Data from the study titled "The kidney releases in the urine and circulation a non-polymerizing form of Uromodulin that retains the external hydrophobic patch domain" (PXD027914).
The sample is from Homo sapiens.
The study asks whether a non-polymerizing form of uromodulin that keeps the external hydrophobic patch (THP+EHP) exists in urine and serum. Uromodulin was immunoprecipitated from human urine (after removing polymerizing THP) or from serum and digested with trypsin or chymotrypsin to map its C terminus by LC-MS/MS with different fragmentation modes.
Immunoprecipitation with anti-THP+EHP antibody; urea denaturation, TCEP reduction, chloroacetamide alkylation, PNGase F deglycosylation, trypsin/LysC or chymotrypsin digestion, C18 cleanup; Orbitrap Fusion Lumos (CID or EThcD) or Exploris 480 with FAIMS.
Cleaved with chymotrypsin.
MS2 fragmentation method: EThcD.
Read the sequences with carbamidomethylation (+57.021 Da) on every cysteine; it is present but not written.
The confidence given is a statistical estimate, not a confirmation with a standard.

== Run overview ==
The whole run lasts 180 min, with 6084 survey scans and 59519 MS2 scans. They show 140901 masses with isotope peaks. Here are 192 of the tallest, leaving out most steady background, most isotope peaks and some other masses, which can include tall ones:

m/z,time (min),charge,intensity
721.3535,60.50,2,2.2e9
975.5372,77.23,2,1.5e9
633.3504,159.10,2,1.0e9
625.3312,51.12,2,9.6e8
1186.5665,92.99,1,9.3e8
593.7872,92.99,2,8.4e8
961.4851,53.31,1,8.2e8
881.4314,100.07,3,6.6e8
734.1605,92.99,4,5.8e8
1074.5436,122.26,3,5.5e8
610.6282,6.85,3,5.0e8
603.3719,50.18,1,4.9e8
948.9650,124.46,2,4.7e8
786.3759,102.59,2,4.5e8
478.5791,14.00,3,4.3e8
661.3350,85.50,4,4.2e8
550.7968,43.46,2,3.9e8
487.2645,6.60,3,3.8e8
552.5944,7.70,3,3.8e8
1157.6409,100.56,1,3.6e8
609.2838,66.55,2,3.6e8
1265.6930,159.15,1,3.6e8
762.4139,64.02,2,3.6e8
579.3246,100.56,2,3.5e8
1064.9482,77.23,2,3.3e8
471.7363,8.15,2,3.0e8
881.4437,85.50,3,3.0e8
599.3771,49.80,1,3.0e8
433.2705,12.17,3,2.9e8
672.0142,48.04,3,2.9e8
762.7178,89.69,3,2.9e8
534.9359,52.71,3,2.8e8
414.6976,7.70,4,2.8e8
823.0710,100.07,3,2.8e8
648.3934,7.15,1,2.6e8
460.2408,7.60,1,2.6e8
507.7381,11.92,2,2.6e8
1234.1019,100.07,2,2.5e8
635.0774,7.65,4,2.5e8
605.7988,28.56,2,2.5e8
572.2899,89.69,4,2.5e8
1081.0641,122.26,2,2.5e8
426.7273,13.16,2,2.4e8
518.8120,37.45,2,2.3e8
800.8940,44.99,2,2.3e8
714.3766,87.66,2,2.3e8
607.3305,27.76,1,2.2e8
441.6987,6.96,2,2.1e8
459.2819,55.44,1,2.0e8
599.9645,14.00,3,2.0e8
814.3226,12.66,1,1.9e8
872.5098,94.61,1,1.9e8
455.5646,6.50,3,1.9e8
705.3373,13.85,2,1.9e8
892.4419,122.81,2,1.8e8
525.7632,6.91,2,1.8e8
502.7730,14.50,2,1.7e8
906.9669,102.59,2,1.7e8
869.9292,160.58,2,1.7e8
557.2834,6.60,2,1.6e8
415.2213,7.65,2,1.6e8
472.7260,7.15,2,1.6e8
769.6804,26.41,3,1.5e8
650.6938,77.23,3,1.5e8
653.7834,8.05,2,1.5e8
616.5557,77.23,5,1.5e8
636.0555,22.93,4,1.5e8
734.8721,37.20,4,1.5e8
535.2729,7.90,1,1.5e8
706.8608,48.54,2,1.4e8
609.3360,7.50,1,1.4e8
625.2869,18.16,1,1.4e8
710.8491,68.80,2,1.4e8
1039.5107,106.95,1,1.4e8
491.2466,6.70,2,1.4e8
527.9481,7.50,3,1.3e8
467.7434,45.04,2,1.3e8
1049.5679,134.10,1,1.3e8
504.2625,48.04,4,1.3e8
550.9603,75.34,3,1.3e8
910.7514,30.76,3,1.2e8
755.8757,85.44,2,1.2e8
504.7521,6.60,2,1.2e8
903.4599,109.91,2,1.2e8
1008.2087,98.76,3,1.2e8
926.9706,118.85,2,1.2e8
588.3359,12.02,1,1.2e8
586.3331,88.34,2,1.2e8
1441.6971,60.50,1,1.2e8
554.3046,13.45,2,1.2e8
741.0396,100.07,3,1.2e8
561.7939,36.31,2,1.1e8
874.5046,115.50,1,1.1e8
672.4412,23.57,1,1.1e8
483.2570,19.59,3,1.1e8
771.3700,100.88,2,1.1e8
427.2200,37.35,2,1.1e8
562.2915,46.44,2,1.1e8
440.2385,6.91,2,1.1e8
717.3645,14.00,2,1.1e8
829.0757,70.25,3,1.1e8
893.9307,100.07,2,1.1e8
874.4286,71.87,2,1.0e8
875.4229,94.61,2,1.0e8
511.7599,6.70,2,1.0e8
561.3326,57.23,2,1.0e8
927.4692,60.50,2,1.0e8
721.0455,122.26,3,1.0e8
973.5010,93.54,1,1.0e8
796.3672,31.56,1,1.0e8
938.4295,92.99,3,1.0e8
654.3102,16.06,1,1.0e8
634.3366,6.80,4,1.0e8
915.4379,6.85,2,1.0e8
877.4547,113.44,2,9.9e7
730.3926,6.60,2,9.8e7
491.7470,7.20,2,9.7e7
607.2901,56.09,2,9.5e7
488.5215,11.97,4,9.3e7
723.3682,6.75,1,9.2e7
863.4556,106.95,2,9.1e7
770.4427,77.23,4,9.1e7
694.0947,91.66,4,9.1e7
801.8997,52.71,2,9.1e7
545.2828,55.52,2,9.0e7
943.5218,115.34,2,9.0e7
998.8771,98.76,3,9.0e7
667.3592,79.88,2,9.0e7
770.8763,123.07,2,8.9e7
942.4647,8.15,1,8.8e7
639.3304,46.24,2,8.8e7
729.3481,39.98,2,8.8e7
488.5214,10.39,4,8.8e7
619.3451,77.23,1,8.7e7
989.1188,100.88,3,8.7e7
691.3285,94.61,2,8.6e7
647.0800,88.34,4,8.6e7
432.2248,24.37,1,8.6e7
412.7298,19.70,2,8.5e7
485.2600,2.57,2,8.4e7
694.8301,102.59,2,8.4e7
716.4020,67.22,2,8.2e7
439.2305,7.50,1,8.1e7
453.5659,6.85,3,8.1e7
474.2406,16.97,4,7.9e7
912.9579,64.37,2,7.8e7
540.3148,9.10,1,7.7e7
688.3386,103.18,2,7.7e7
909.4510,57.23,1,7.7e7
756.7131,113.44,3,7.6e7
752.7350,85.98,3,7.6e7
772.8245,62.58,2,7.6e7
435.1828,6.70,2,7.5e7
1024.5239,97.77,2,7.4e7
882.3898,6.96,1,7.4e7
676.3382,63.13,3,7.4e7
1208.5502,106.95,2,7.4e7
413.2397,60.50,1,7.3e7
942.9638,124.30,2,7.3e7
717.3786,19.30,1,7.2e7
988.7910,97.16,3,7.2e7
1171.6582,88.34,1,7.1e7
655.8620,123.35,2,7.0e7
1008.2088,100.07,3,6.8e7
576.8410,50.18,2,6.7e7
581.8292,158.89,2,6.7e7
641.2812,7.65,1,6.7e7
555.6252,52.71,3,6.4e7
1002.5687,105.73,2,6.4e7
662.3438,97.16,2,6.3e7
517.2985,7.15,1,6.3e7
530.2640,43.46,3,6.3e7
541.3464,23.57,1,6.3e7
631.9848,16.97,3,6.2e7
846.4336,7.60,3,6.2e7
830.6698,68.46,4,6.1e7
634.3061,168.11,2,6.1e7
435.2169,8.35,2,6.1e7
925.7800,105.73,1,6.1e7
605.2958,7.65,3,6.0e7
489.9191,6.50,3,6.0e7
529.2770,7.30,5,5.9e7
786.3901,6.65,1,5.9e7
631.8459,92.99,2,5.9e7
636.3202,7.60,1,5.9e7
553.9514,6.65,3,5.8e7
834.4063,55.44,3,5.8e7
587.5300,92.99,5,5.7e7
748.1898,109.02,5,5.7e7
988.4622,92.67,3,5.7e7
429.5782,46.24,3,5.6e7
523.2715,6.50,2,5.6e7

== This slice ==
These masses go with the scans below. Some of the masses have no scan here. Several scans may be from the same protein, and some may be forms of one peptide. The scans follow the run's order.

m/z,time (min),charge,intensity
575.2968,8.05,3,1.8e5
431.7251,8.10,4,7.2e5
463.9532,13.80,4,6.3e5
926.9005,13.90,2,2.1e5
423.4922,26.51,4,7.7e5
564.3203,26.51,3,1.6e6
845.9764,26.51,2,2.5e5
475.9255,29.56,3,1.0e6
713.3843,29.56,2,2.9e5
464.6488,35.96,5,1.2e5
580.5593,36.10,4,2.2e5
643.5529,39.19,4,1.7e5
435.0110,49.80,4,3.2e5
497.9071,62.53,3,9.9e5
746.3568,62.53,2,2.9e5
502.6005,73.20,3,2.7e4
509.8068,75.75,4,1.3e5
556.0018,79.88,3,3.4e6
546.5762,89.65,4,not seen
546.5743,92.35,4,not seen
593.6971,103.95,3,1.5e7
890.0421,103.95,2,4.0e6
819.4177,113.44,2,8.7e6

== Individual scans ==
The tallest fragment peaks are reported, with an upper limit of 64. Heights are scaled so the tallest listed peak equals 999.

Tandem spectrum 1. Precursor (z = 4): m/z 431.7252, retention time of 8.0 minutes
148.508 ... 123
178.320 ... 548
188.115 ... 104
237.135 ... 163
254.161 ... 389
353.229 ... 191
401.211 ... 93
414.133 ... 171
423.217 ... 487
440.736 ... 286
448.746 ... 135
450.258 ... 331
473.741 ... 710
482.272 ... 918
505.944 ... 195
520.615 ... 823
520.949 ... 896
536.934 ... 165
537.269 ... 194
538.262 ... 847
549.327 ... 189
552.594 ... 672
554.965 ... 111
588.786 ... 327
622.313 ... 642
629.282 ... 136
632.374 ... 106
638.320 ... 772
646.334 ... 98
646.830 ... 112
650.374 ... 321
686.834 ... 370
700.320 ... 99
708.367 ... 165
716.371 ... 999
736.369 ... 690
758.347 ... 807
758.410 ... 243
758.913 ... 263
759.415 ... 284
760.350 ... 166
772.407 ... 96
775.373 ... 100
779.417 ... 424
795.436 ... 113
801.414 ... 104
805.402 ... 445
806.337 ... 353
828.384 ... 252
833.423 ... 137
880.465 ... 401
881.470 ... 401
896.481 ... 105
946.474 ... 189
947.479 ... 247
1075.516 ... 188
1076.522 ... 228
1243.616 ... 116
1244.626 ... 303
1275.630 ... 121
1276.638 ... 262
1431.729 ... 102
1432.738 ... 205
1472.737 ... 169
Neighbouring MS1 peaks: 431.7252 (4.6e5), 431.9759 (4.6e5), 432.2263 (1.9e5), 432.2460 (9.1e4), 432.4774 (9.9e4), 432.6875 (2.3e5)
Fragment matches: y6 at 795.44, y7 +T at 896.48, y7²⁺ at 448.75, z3 +RKY at 450.26, z4 +V at 549.33, z5 +T at 650.37, z6 +E at 779.42, z7 +T at 880.47, z7²⁺ at 440.74, z10 +EPH at 1243.62, z10²⁺ at 622.31, z11²⁺ +E at 686.83, z12²⁺ +V at 736.37, z13³⁺ +H at 536.93, b2 +VH at 237.14, c2 +VH at 254.16, c3 +V at 353.23, c4 +E at 482.27, c6 +EP at 708.37, c7²⁺ +H at 423.22, c8 +T at 946.47, c8²⁺ at 473.74, c9 +E at 1075.52, c9²⁺ at 538.26, c10²⁺ +T at 588.79, c11 +V at 1275.63, c11²⁺ at 638.32, c12 +R at 1431.73, c12²⁺ at 716.37, c13³⁺ +K at 520.62, z7+H at 881.47, z10+H at 1244.63, z12+H at 1472.74, c13³⁺ isotope at 520.95, z13³⁺ isotope at 537.27, c9 isotope at 1076.52
Call: VHVEEPHTETVRKY (prob. 99%)

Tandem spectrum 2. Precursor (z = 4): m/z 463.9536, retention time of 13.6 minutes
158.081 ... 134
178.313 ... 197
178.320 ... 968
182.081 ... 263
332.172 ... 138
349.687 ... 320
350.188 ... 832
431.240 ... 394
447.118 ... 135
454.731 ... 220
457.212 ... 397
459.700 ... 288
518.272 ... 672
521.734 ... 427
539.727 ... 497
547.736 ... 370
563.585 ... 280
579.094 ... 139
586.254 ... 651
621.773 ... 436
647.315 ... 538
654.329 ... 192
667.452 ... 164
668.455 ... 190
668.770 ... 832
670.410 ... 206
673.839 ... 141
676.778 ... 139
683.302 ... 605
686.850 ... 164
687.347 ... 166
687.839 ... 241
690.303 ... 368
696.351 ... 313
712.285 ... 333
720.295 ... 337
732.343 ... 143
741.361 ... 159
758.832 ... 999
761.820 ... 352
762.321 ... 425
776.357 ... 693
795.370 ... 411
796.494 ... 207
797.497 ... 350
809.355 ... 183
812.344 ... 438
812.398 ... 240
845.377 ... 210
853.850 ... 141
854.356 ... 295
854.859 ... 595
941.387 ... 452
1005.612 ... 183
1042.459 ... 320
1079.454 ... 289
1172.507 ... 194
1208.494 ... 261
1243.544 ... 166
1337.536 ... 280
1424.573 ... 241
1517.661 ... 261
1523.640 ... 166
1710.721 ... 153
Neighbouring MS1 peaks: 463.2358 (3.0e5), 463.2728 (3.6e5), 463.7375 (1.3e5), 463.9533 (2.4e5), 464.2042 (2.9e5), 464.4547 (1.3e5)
Fragment matches: y1 +Y at 182.08, y9²⁺ at 547.74, y11²⁺ +EE at 676.78, y12²⁺ +S at 720.30, z6 at 683.30, z7 +E at 812.34, z8 +E at 941.39, z9²⁺ +H at 539.73, z11²⁺ +EE at 668.77, z12²⁺ +S at 712.29, z13²⁺ +V at 761.82, z14²⁺ +W at 854.86, c2 +QW at 332.17, c3 +V at 431.24, c4 +S at 518.27, c5 +E at 647.32, c6 +E at 776.36, c7²⁺ +H at 457.21, c8 +E at 1042.46, c8²⁺ at 521.73, c9²⁺ +E at 586.25, c10²⁺ +A at 621.77, c11²⁺ +H at 690.30, c12²⁺ +H at 758.83, c13²⁺ +T at 809.36, c14³⁺ +A at 563.59, z9+H at 1079.45, z11+H at 1337.54, z12+H at 1424.57, z13+H at 1523.64, b10-NH3 at 1208.49, p-NH3⁴⁺ at 459.70, z13²⁺ isotope at 762.32
Call: QWVSEEHEEAHHTAY (prob. 99%)

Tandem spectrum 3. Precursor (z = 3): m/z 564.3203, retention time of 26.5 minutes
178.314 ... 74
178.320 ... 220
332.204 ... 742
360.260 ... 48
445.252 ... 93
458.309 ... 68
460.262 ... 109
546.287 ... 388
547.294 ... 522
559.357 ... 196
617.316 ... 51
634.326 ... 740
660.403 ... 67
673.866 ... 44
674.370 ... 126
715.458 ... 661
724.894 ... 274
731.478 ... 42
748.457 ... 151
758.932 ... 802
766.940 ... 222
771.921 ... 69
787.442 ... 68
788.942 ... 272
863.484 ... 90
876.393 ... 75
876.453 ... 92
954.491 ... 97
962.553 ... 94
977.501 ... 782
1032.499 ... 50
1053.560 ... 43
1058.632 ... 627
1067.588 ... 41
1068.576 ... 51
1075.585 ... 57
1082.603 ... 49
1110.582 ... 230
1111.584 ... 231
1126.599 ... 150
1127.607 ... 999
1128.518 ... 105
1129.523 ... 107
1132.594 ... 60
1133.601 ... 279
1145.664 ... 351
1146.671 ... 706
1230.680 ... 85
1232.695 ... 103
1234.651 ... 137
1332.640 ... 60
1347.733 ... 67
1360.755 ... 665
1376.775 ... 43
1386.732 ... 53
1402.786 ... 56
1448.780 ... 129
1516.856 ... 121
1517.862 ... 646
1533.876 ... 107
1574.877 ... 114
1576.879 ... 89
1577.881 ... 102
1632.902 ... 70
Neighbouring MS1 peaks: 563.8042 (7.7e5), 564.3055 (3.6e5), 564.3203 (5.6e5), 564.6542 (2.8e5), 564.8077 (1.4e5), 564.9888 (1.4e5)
Fragment matches: y6 at 731.48, y12 at 1376.78, y13²⁺ +R at 766.94, z4 at 458.31, z5 +T at 559.36, z6 +R at 715.46, z9 +EIT at 1058.63, z10 +S at 1145.66, z11 +S at 1232.70, z12 +Q at 1360.76, z13 +R at 1516.86, z13²⁺ at 758.93, z14²⁺ +G at 787.44, c3 +TGR at 332.20, c4 +Q at 460.26, c5 +S at 547.29, c6 +S at 634.33, c8 +EI at 876.45, c9 +T at 977.50, c10 +R at 1133.60, c11 +T at 1234.65, c12 +I at 1347.73, c12²⁺ at 674.37, c13 +T at 1448.78, c13²⁺ at 724.89, c14 +K at 1576.88, c14²⁺ at 788.94, z10+H at 1146.67, z13+H at 1517.86, z14+H at 1574.88, b14-NH3²⁺ at 771.92, c5-H at 546.29, c10-H at 1132.59, c14 isotope at 1577.88
Call: TGRQSSEITRTITKL (prob. 99%)

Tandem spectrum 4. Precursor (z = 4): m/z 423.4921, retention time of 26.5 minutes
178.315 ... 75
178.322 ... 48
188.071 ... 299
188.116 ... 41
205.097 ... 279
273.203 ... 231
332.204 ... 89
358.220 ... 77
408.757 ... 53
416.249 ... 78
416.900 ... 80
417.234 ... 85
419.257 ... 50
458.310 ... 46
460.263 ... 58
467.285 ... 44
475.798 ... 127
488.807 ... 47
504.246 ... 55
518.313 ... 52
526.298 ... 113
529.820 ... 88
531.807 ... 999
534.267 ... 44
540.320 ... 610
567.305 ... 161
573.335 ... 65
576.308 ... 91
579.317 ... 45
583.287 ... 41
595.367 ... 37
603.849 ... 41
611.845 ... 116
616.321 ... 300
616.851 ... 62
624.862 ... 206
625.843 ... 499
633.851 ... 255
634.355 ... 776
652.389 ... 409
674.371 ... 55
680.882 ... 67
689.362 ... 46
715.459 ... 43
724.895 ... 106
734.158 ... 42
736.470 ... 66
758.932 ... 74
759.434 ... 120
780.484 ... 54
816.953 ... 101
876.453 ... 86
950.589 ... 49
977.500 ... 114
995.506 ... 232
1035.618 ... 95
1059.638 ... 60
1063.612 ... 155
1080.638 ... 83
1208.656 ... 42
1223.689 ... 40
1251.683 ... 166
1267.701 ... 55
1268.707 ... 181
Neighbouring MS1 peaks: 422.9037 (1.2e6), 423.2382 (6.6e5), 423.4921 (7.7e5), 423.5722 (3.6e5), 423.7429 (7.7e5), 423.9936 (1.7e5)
The same neutral mass as scan 3, in a different charge state and at about the same time. Shared peaks include that scan's c4, c8, c9, c12²⁺, c13²⁺, z4, z6 and z13²⁺.
Fragment matches: y11²⁺ at 624.86, z4 at 458.31, z6 +RT at 715.46, z7²⁺ +T at 408.76, z9²⁺ +EI at 529.82, z10²⁺ +S at 573.34, z11²⁺ +S at 616.85, z12²⁺ +Q at 680.88, z13²⁺ +R at 758.93, c3 +TGR at 332.20, c4 +Q at 460.26, c8 at 876.45, c9 +T at 977.50, c10²⁺ +R at 567.31, c12²⁺ +TI at 674.37, c13²⁺ +T at 724.90, c14³⁺ +K at 526.30, z9+H at 1059.64, z13²⁺ isotope at 759.43
Call: TGRQSSEITRTITKL (prob. 99%)

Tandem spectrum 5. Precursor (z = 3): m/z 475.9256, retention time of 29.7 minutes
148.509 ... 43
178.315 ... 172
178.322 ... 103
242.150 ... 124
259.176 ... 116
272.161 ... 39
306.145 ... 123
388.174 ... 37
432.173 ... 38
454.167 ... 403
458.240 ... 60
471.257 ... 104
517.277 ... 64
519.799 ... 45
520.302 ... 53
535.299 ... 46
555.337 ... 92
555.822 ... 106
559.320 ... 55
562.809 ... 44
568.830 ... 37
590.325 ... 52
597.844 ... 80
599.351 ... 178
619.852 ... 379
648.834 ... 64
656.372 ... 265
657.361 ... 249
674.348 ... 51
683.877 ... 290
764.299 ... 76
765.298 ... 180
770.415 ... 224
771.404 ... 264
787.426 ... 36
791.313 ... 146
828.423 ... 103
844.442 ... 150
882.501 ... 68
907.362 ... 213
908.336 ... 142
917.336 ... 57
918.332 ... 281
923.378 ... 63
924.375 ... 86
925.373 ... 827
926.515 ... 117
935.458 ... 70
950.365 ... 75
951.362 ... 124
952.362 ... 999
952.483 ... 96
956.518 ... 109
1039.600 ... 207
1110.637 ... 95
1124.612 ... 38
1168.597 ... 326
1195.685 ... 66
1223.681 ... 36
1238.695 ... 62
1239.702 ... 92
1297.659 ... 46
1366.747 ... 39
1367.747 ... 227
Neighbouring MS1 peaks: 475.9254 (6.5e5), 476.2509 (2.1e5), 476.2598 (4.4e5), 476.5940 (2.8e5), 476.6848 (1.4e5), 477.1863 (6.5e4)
Fragment matches: y4 at 517.28, y6 +NR at 787.43, y7 +G at 844.44, y9²⁺ +PK at 535.30, z3 +AQW at 388.17, z5 +RI at 657.36, z6 +N at 771.40, z7 +G at 828.42, z8 +K at 956.52, z10 +DP at 1168.60, z11²⁺ +Q at 648.83, b2 +IQ at 242.15, c2 +IQ at 259.18, c4 +DP at 471.26, c5 +K at 599.35, c6 +G at 656.37, c7 +N at 770.42, c8 +R at 926.52, c9 +I at 1039.60, c9²⁺ at 520.30, c10 +A at 1110.64, c10²⁺ at 555.82, c11 +Q at 1238.70, c11²⁺ at 619.85, z11+H at 1297.66, c11 isotope at 1239.70
Call: IQDPKGNRIAQW (prob. 99%)

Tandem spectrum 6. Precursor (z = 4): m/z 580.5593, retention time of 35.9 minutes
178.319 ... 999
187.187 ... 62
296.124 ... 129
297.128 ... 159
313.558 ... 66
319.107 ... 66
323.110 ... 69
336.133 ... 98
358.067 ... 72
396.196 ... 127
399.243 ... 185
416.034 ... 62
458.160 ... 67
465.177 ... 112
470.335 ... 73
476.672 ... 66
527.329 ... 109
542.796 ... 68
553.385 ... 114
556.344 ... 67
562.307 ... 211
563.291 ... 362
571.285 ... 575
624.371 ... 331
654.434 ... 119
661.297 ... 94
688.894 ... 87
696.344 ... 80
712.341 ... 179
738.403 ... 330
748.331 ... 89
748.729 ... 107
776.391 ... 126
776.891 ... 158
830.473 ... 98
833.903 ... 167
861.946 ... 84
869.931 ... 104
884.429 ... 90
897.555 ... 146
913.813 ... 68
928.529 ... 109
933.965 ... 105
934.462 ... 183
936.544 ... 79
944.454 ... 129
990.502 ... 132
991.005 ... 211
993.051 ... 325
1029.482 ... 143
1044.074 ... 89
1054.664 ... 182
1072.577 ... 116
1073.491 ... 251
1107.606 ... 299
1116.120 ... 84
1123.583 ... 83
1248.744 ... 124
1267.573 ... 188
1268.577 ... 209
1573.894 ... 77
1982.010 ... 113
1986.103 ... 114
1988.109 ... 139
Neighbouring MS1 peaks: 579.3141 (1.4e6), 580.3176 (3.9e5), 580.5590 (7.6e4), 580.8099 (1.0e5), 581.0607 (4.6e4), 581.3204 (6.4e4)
Fragment matches: y4 at 470.34, y17²⁺ at 936.54, z5 at 553.39, z6 +T at 654.43, z8 +KD at 897.56, z9²⁺ +R at 527.33, z11²⁺ +HG at 624.37, z12²⁺ +E at 688.89, z15²⁺ +SVP at 830.47, z17²⁺ +VP at 928.53, z18²⁺ +E at 993.05, b3 +CGT at 319.11, c3 +CGT at 336.13, c4 +E at 465.18, c6 +VP at 661.30, c7 +S at 748.33, c9 +VP at 944.45, c10 +E at 1073.49, c12 +HG at 1267.57, c13²⁺ +R at 712.34, c14²⁺ +K at 776.39, c15²⁺ +D at 833.90, c16²⁺ +T at 884.43, c17²⁺ +V at 933.97, c18²⁺ +I at 990.50, z9+H at 1054.66, z11+H at 1248.74, z18+H at 1986.10, c14²⁺ isotope at 776.89, c17²⁺ isotope at 934.46, c18²⁺ isotope at 991.01, c12 isotope at 1268.58
Call: CGTEVPSVPEHGRKDTVIKPL (prob. 99%)

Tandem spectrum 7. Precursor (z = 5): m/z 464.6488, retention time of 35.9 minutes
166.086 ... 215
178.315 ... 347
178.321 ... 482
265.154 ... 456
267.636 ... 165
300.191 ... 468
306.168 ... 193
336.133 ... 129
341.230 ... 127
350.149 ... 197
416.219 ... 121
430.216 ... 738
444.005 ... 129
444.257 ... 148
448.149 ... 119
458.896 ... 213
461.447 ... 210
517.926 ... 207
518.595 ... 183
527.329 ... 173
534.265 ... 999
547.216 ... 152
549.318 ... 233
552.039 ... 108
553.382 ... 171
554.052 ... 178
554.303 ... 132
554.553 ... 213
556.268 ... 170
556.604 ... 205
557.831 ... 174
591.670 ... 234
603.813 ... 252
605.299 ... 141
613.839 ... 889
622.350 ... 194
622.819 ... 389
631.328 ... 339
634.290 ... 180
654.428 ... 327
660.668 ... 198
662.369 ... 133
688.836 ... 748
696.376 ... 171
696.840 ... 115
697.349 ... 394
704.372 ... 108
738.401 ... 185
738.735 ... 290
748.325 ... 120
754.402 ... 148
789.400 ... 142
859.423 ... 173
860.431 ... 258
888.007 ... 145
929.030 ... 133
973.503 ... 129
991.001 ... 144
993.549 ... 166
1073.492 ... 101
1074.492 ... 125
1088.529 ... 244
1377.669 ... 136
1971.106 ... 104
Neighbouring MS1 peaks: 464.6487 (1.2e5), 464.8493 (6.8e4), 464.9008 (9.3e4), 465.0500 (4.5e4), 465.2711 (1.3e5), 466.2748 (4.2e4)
Same neutral mass as scan 6, in a different charge state and at about the same time. The peaks in common include that scan's c3, c7, c10, z5, z6 and z9²⁺.
Fragment matches: y16³⁺ at 591.67, z3 +KPL at 341.23, z5 +VI at 553.38, z6 +T at 654.43, z9²⁺ +RKD at 527.33, z18³⁺ at 662.37, b4 at 448.15, b5 +V at 547.22, c3 +CGT at 336.13, c7 at 748.33, c10 +VPE at 1073.49, c12²⁺ +HG at 634.29, c14³⁺ +RK at 517.93, c15³⁺ +D at 556.27, c18³⁺ +TVI at 660.67, c15³⁺ isotope at 556.60, c10 isotope at 1074.49
Call: CGTEVPSVPEHGRKDTVIKPL (prob. 99%)

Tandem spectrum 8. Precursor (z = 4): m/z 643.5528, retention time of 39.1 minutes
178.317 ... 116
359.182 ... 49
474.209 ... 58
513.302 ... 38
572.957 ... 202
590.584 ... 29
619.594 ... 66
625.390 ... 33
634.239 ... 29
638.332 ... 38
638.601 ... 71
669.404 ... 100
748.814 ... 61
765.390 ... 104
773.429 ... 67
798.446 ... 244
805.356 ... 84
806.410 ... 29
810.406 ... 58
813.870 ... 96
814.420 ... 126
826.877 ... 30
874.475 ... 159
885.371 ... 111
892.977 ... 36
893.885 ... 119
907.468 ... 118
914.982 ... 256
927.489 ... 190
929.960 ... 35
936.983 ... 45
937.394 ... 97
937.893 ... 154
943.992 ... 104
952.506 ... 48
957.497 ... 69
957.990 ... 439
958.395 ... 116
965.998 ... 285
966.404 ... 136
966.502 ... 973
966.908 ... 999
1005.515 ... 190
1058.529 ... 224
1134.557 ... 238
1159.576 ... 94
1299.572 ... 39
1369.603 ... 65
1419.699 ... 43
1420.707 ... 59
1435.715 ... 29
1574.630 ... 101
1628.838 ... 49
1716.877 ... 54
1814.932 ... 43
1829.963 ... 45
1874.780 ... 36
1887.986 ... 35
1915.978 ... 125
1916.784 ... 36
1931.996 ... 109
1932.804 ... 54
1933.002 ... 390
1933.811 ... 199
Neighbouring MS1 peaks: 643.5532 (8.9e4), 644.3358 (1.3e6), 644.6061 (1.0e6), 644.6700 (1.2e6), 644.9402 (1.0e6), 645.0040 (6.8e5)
Fragment matches: c7-H at 810.41
Call: VHLEPMSHELPCGHTQTVQAHY (prob. 60%)

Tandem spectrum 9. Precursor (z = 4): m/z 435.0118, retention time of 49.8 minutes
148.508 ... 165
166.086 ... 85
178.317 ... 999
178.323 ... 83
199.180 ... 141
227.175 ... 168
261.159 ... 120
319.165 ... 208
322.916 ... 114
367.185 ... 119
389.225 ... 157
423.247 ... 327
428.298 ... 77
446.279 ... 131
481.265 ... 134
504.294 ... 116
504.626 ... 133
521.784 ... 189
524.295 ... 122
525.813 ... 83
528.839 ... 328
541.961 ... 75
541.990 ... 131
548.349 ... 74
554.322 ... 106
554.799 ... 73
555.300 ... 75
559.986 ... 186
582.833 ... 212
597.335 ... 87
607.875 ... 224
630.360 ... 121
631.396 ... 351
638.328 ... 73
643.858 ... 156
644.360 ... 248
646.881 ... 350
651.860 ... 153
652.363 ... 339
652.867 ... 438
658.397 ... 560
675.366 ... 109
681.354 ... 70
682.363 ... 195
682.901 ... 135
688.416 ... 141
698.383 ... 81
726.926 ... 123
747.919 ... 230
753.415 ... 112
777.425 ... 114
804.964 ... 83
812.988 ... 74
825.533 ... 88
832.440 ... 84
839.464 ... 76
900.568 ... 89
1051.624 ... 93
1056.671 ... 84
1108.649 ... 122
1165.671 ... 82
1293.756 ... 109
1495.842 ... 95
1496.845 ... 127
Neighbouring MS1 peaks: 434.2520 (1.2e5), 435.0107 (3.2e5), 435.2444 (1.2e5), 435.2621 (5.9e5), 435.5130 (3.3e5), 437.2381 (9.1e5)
Fragment matches: y6 at 597.34, y7 +T at 698.38, z4 at 423.25, z5 +T at 524.30, z7 +TG at 682.36, z10²⁺ +IVR at 525.81, z11²⁺ +G at 554.32, z12²⁺ +G at 582.83, z13²⁺ +K at 646.88, z15²⁺ +MA at 747.92, b2 +LI at 227.18, c4 at 446.28, c6 +KG at 631.40, c7 +G at 688.42, c9 +IV at 900.57, c10 +R at 1056.67, c10²⁺ at 528.84, c12²⁺ +TG at 607.88, c13²⁺ +T at 658.40, c14²⁺ +H at 726.93, z10+H at 1051.62, z11+H at 1108.65, z12+H at 1165.67, z13+H at 1293.76, z15+H at 1495.84, a2 at 199.18, z15+H isotope at 1496.85
Call: LIMAKGGIVRTGTHGLL (prob. 99%)

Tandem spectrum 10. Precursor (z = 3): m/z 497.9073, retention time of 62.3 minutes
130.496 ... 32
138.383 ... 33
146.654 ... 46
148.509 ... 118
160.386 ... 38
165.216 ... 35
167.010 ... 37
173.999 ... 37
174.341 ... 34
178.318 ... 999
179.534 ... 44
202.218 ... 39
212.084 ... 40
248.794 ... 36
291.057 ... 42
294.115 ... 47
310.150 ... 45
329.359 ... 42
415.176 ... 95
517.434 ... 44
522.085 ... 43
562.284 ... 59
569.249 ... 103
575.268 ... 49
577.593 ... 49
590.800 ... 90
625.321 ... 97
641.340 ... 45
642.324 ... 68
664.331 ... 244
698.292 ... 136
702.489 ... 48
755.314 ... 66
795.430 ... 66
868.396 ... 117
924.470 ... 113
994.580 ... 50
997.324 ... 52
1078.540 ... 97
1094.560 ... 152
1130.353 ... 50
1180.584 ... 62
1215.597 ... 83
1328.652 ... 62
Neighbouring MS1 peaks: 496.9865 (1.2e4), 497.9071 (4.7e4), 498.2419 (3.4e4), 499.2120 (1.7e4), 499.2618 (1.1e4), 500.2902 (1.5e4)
Fragment matches: y5 at 641.34, y10 at 1094.56, z5 at 625.32, z7 +GL at 795.43, z8 +E at 924.47, z10 +GP at 1078.54, z11 +H at 1215.60, c3 +EMH at 415.18, c5 +GP at 569.25, c6 +E at 698.29, c7 +G at 755.31, c8 +L at 868.40, c10²⁺ +RV at 562.28, c11 +G at 1180.58, c11²⁺ at 590.80, c12²⁺ +F at 664.33
Call: EMHGPEGLRVGFY (prob. 99%)

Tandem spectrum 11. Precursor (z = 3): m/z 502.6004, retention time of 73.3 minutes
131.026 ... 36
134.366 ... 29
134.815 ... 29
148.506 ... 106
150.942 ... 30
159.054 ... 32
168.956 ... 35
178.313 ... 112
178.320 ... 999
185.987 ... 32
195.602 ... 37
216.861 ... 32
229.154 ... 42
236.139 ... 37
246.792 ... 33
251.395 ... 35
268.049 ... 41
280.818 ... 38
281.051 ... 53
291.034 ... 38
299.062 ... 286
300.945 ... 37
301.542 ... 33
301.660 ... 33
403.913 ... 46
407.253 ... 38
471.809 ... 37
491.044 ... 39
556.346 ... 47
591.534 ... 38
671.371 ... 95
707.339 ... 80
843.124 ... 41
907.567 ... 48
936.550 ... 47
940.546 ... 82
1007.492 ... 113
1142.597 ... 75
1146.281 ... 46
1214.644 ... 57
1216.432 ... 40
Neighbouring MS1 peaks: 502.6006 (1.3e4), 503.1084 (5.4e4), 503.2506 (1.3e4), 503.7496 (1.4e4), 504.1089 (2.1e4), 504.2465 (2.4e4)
Fragment matches: c6 at 556.35, c7 +D at 671.37, c10 +VIG at 940.55, c12 +DS at 1142.60
Call: AVLPTGDVIGDSAKY (prob. 65%)

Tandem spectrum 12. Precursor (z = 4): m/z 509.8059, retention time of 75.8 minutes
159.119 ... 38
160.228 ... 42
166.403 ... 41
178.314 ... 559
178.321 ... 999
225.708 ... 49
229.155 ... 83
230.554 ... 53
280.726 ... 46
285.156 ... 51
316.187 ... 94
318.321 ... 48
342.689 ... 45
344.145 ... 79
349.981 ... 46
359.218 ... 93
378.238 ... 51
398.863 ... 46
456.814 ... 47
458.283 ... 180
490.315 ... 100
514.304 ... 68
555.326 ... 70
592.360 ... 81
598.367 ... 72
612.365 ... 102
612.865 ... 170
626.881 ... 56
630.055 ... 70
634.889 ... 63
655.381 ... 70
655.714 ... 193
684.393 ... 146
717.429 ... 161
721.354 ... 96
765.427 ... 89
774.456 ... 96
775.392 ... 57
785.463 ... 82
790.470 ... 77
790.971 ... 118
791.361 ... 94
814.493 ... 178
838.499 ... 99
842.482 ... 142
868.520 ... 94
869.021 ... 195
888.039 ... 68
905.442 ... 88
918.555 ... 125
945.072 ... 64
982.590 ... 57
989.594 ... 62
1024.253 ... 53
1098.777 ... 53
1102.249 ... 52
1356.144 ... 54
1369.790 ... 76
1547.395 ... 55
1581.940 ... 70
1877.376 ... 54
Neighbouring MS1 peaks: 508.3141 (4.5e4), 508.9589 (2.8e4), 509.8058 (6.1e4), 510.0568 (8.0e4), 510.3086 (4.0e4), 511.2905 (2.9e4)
Fragment matches: y3 +VIF at 378.24, y6 +PNK at 717.43, y6²⁺ at 359.22, y12²⁺ at 634.89, z4 at 490.32, z7 +IPN at 814.49, z11²⁺ at 598.37, z12²⁺ +G at 626.88, z13²⁺ +D at 684.39, z15²⁺ +LV at 790.47, z16²⁺ +R at 868.52, b3 +GQV at 285.16, b11²⁺ at 555.33, c4 at 458.28, c7 +LVD at 785.46, c8 +G at 842.48, c10²⁺ +KG at 514.30, c12²⁺ +VP at 612.37, c15²⁺ +IPN at 774.46, c16²⁺ +K at 838.50, c17²⁺ +V at 888.04, c17³⁺ at 592.36, c18³⁺ +I at 630.06, z15²⁺ isotope at 790.97, z16²⁺ isotope at 869.02
Call: GQVRLVDGKGVPIPNKVIF (prob. 99%)

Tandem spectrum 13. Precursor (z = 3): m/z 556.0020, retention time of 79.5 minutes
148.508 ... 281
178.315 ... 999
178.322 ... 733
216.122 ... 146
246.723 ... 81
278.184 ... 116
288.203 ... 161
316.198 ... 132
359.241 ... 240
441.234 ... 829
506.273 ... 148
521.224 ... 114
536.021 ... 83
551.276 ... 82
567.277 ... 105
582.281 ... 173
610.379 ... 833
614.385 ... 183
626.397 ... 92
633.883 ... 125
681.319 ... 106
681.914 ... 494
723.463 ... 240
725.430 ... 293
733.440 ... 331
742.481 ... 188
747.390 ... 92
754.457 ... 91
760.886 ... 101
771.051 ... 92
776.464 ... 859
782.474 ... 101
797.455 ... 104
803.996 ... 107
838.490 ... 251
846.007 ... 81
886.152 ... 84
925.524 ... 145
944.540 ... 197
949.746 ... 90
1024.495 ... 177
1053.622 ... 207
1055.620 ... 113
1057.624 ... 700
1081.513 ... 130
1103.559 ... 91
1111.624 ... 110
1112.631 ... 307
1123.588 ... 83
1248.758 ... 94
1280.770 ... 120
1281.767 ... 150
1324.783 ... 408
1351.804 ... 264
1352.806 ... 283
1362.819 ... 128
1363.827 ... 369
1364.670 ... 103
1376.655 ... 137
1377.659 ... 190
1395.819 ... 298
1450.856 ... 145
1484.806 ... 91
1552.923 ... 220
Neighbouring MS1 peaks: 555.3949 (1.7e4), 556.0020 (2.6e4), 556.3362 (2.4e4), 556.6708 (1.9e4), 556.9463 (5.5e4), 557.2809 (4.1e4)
Fragment matches: y2 +RL at 288.20, y3 +A at 359.24, y5²⁺ +PV at 278.18, y6 +A at 626.40, y14²⁺ at 733.44, z6 at 610.38, z7 +I at 723.46, z8 +D at 838.49, z9 +S at 925.52, z10 +K at 1053.62, z13 +IPV at 1362.82, z13²⁺ at 681.91, z14²⁺ +S at 725.43, c6 at 614.39, c7 +K at 742.48, c9 +SD at 944.54, c10 +I at 1057.62, c13 +APV at 1324.78, c14 +A at 1395.82, c15²⁺ +R at 776.46, z13+H at 1363.83, z14+H at 1450.86
Call: SISIPVKSDIAPVARL (prob. 99%)

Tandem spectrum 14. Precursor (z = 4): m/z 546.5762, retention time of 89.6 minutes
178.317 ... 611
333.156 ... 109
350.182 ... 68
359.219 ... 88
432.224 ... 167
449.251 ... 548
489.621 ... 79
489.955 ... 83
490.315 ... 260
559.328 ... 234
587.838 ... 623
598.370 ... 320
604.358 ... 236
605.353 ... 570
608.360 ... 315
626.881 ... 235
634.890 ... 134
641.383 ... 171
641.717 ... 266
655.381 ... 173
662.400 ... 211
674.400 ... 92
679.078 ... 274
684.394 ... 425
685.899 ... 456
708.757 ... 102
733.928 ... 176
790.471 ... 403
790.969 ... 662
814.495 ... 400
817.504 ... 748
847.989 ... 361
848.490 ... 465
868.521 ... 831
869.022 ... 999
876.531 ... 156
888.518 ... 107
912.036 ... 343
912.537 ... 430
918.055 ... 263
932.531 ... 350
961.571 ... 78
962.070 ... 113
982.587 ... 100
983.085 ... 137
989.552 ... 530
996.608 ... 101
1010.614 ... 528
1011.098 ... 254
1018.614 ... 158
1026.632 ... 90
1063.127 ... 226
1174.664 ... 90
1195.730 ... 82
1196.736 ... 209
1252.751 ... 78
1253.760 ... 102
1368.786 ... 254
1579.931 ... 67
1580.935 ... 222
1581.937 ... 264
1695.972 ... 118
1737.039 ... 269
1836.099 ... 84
Against scan 12, this peptide measures about 147.08 Da heavier. Shared peaks include that scan's y12²⁺, z4, z7, z11²⁺, z12²⁺, z13²⁺, z15²⁺ and z16²⁺. Moved by the same mass, divided by the ion's charge: scan 12's c4 to 605.35 (c5 here), c7 to 932.53 (c8 here), c8 to 989.55 (c9 here), c10²⁺ to 587.84 (c11²⁺ here), c12²⁺ to 685.90 (c13²⁺ here).
Fragment matches: y6²⁺ at 359.22, y9 +VPI at 1026.63, y12²⁺ +GKG at 634.89, y16²⁺ at 876.53, y19²⁺ +GQV at 1018.61, z4 at 490.32, z5 +N at 604.36, z7 +IP at 814.50, z9 +VP at 1010.61, z11 +KG at 1195.73, z11²⁺ at 598.37, z12 +G at 1252.75, z12²⁺ at 626.88, z13²⁺ +D at 684.39, z15 +LV at 1579.93, z15²⁺ at 790.47, z16²⁺ +R at 868.52, z17²⁺ +V at 918.06, b3 +FGQ at 333.16, b4 +V at 432.22, b14²⁺ at 733.93, b14³⁺ at 489.62, c3 +FGQ at 350.18, c4 +V at 449.25, c5 +R at 605.35, c7 +LV at 817.50, c8 +D at 932.53, c9 +G at 989.55, c10²⁺ +K at 559.33, c11 +G at 1174.66, c11²⁺ at 587.84, c13²⁺ +VP at 685.90, c15 +IP at 1580.94, c15²⁺ at 790.97, c16²⁺ +N at 847.99, c17²⁺ +K at 912.04, c17³⁺ at 608.36, c18²⁺ +V at 961.57, c18³⁺ at 641.38, c19³⁺ +I at 679.08, z11+H at 1196.74, z12+H at 1253.76, z13+H at 1368.79, z16+H at 1737.04, b14³⁺ isotope at 489.96, c18³⁺ isotope at 641.72, c16²⁺ isotope at 848.49, z16²⁺ isotope at 869.02, c17²⁺ isotope at 912.54, c18²⁺ isotope at 962.07, c15 isotope at 1581.94
Call: FGQVRLVDGKGVPIPNKVIF (prob. 99%)

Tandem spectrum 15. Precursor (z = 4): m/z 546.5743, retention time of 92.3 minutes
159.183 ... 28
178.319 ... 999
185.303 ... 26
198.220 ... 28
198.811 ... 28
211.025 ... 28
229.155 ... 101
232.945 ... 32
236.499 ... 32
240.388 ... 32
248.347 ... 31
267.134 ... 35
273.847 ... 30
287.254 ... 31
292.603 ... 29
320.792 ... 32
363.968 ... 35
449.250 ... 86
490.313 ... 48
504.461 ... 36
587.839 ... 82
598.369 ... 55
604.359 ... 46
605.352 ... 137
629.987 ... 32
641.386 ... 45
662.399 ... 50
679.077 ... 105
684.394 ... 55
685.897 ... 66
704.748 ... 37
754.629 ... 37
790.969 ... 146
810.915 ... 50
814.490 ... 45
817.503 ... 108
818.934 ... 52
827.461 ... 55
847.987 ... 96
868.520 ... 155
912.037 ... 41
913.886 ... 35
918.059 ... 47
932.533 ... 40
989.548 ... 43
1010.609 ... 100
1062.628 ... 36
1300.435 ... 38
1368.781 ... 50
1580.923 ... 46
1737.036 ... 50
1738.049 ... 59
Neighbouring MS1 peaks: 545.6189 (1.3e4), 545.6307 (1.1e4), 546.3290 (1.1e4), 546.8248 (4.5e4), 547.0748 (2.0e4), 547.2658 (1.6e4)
The same precursor as scan 14, but 3 min later. The peaks in common include that scan's z4, z5, z7, z9, z11²⁺, z13²⁺, z16²⁺ and z17²⁺.
Fragment matches: z4 at 490.31, z5 +N at 604.36, z7 +IP at 814.49, z9 +VP at 1010.61, z11²⁺ +KG at 598.37, z13²⁺ +DG at 684.39, z16²⁺ +RLV at 868.52, z17²⁺ +V at 918.06, c4 at 449.25, c5 +R at 605.35, c7 +LV at 817.50, c8 +D at 932.53, c9 +G at 989.55, c11²⁺ +KG at 587.84, c13²⁺ +VP at 685.90, c15 +IP at 1580.92, c15²⁺ at 790.97, c16²⁺ +N at 847.99, c17²⁺ +K at 912.04, c18³⁺ +V at 641.39, c19³⁺ +I at 679.08, z13+H at 1368.78, z16+H at 1737.04, z16+H isotope at 1738.05
Call: FGQVRLVDGKGVPIPNKVIF (prob. 99%)

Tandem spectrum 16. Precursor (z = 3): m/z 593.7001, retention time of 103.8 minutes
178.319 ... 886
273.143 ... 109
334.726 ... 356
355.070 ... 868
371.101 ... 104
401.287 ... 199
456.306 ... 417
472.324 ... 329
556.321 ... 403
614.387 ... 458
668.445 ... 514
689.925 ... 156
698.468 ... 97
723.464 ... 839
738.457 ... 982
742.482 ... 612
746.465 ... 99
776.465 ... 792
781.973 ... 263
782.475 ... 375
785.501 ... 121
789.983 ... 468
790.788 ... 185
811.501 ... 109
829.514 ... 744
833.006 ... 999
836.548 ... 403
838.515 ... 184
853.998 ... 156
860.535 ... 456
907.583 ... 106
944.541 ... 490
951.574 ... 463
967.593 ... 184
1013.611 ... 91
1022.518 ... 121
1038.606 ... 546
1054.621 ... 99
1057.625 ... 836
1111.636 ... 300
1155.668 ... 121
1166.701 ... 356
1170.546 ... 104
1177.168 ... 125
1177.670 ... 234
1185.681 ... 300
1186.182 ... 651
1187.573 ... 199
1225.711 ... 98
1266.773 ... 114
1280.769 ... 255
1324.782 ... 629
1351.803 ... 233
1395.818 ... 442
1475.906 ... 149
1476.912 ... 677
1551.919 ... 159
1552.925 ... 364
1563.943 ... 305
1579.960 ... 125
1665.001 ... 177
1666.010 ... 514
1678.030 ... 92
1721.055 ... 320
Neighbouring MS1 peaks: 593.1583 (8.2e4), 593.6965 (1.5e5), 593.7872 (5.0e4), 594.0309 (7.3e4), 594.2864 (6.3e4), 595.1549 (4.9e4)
Relative to scan 13, the neutral mass is about 113.09 Da heavier. The peaks in common include that scan's c6, c7, c9, c10, c13, c14 and c15²⁺. Shifted by that mass, divided by the ion's charge: that scan's y2 to 401.29 (y3 here), y3 to 472.32 (y4 here), y5²⁺ to 334.73 (y6²⁺ here), y14²⁺ to 789.98 (y15²⁺ here), z6 to 723.46 (z7 here).
Fragment matches: y3 +RLL at 401.29, y4 +A at 472.32, y6 +PV at 668.45, y6²⁺ at 334.73, y9 +DIA at 967.59, y10 +S at 1054.62, y13²⁺ +PVK at 689.93, y14²⁺ +I at 746.47, y15²⁺ +S at 789.98, z4 at 456.31, z7 +APV at 723.46, z8 +I at 836.55, z9 +D at 951.57, z10 +S at 1038.61, z11 +K at 1166.70, z14 +IPV at 1475.91, z14²⁺ at 738.46, z15²⁺ +S at 781.97, z16²⁺ +I at 838.52, b11 at 1111.64, b11²⁺ at 556.32, c6 at 614.39, c7 +K at 742.48, c8 +S at 829.51, c9 +D at 944.54, c10 +I at 1057.63, c12 +AP at 1225.71, c13 +V at 1324.78, c14 +A at 1395.82, c15 +R at 1551.92, c15²⁺ at 776.47, c16 +L at 1665.00, c16²⁺ at 833.01, z12+H at 1266.77, z14+H at 1476.91, z15+H at 1563.94, z15²⁺ isotope at 782.48
Call: SISIPVKSDIAPVARLL (prob. 90%)

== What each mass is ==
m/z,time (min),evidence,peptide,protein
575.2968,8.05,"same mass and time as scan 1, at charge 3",VHVEEPHTETVRKY,A2M
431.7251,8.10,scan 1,VHVEEPHTETVRKY,A2M
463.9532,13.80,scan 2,QWVSEEHEEAHHTAY,A2M
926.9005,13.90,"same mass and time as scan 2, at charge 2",QWVSEEHEEAHHTAY,A2M
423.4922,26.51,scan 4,TGRQSSEITRTITKL,A2M
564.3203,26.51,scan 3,TGRQSSEITRTITKL,A2M
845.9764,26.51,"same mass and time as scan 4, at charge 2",TGRQSSEITRTITKL,A2M
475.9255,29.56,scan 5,IQDPKGNRIAQW,A2M
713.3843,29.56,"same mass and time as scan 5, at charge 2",IQDPKGNRIAQW,A2M
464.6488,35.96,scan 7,CGTEVPSVPEHGRKDTVIKPL,A2M
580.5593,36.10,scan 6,CGTEVPSVPEHGRKDTVIKPL,A2M
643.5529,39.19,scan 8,VHLEPMSHELPCGHTQTVQAHY (uncertain),"A2M, if the peptide is right"
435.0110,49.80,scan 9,LIMAKGGIVRTGTHGLL,A2M
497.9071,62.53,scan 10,EMHGPEGLRVGFY,A2M
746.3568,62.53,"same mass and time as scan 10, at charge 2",EMHGPEGLRVGFY,A2M
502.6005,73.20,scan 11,AVLPTGDVIGDSAKY (uncertain),"A2M, if the peptide is right"
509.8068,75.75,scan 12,GQVRLVDGKGVPIPNKVIF,A2M
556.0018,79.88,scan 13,SISIPVKSDIAPVARL,A2M
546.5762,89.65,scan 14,FGQVRLVDGKGVPIPNKVIF,A2M
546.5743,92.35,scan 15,FGQVRLVDGKGVPIPNKVIF,A2M
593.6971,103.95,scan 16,SISIPVKSDIAPVARLL,A2M
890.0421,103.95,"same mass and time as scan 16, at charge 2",SISIPVKSDIAPVARLL,A2M
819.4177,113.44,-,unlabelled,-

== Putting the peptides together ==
- Scans 1, 2, 3, 4, 5, 6, 7, 9, 10, 12, 13, 14, 15 and 16: 11 peptides of Alpha-2-macroglobulin (A2M, P01023). These scans cover residues 167-178, 336-350, 366-385, 435-449, 498-514, 525-541, 696-708, 721-734 and 883-903 of its 1474 residues. Scans 8 and 11 may belong here too.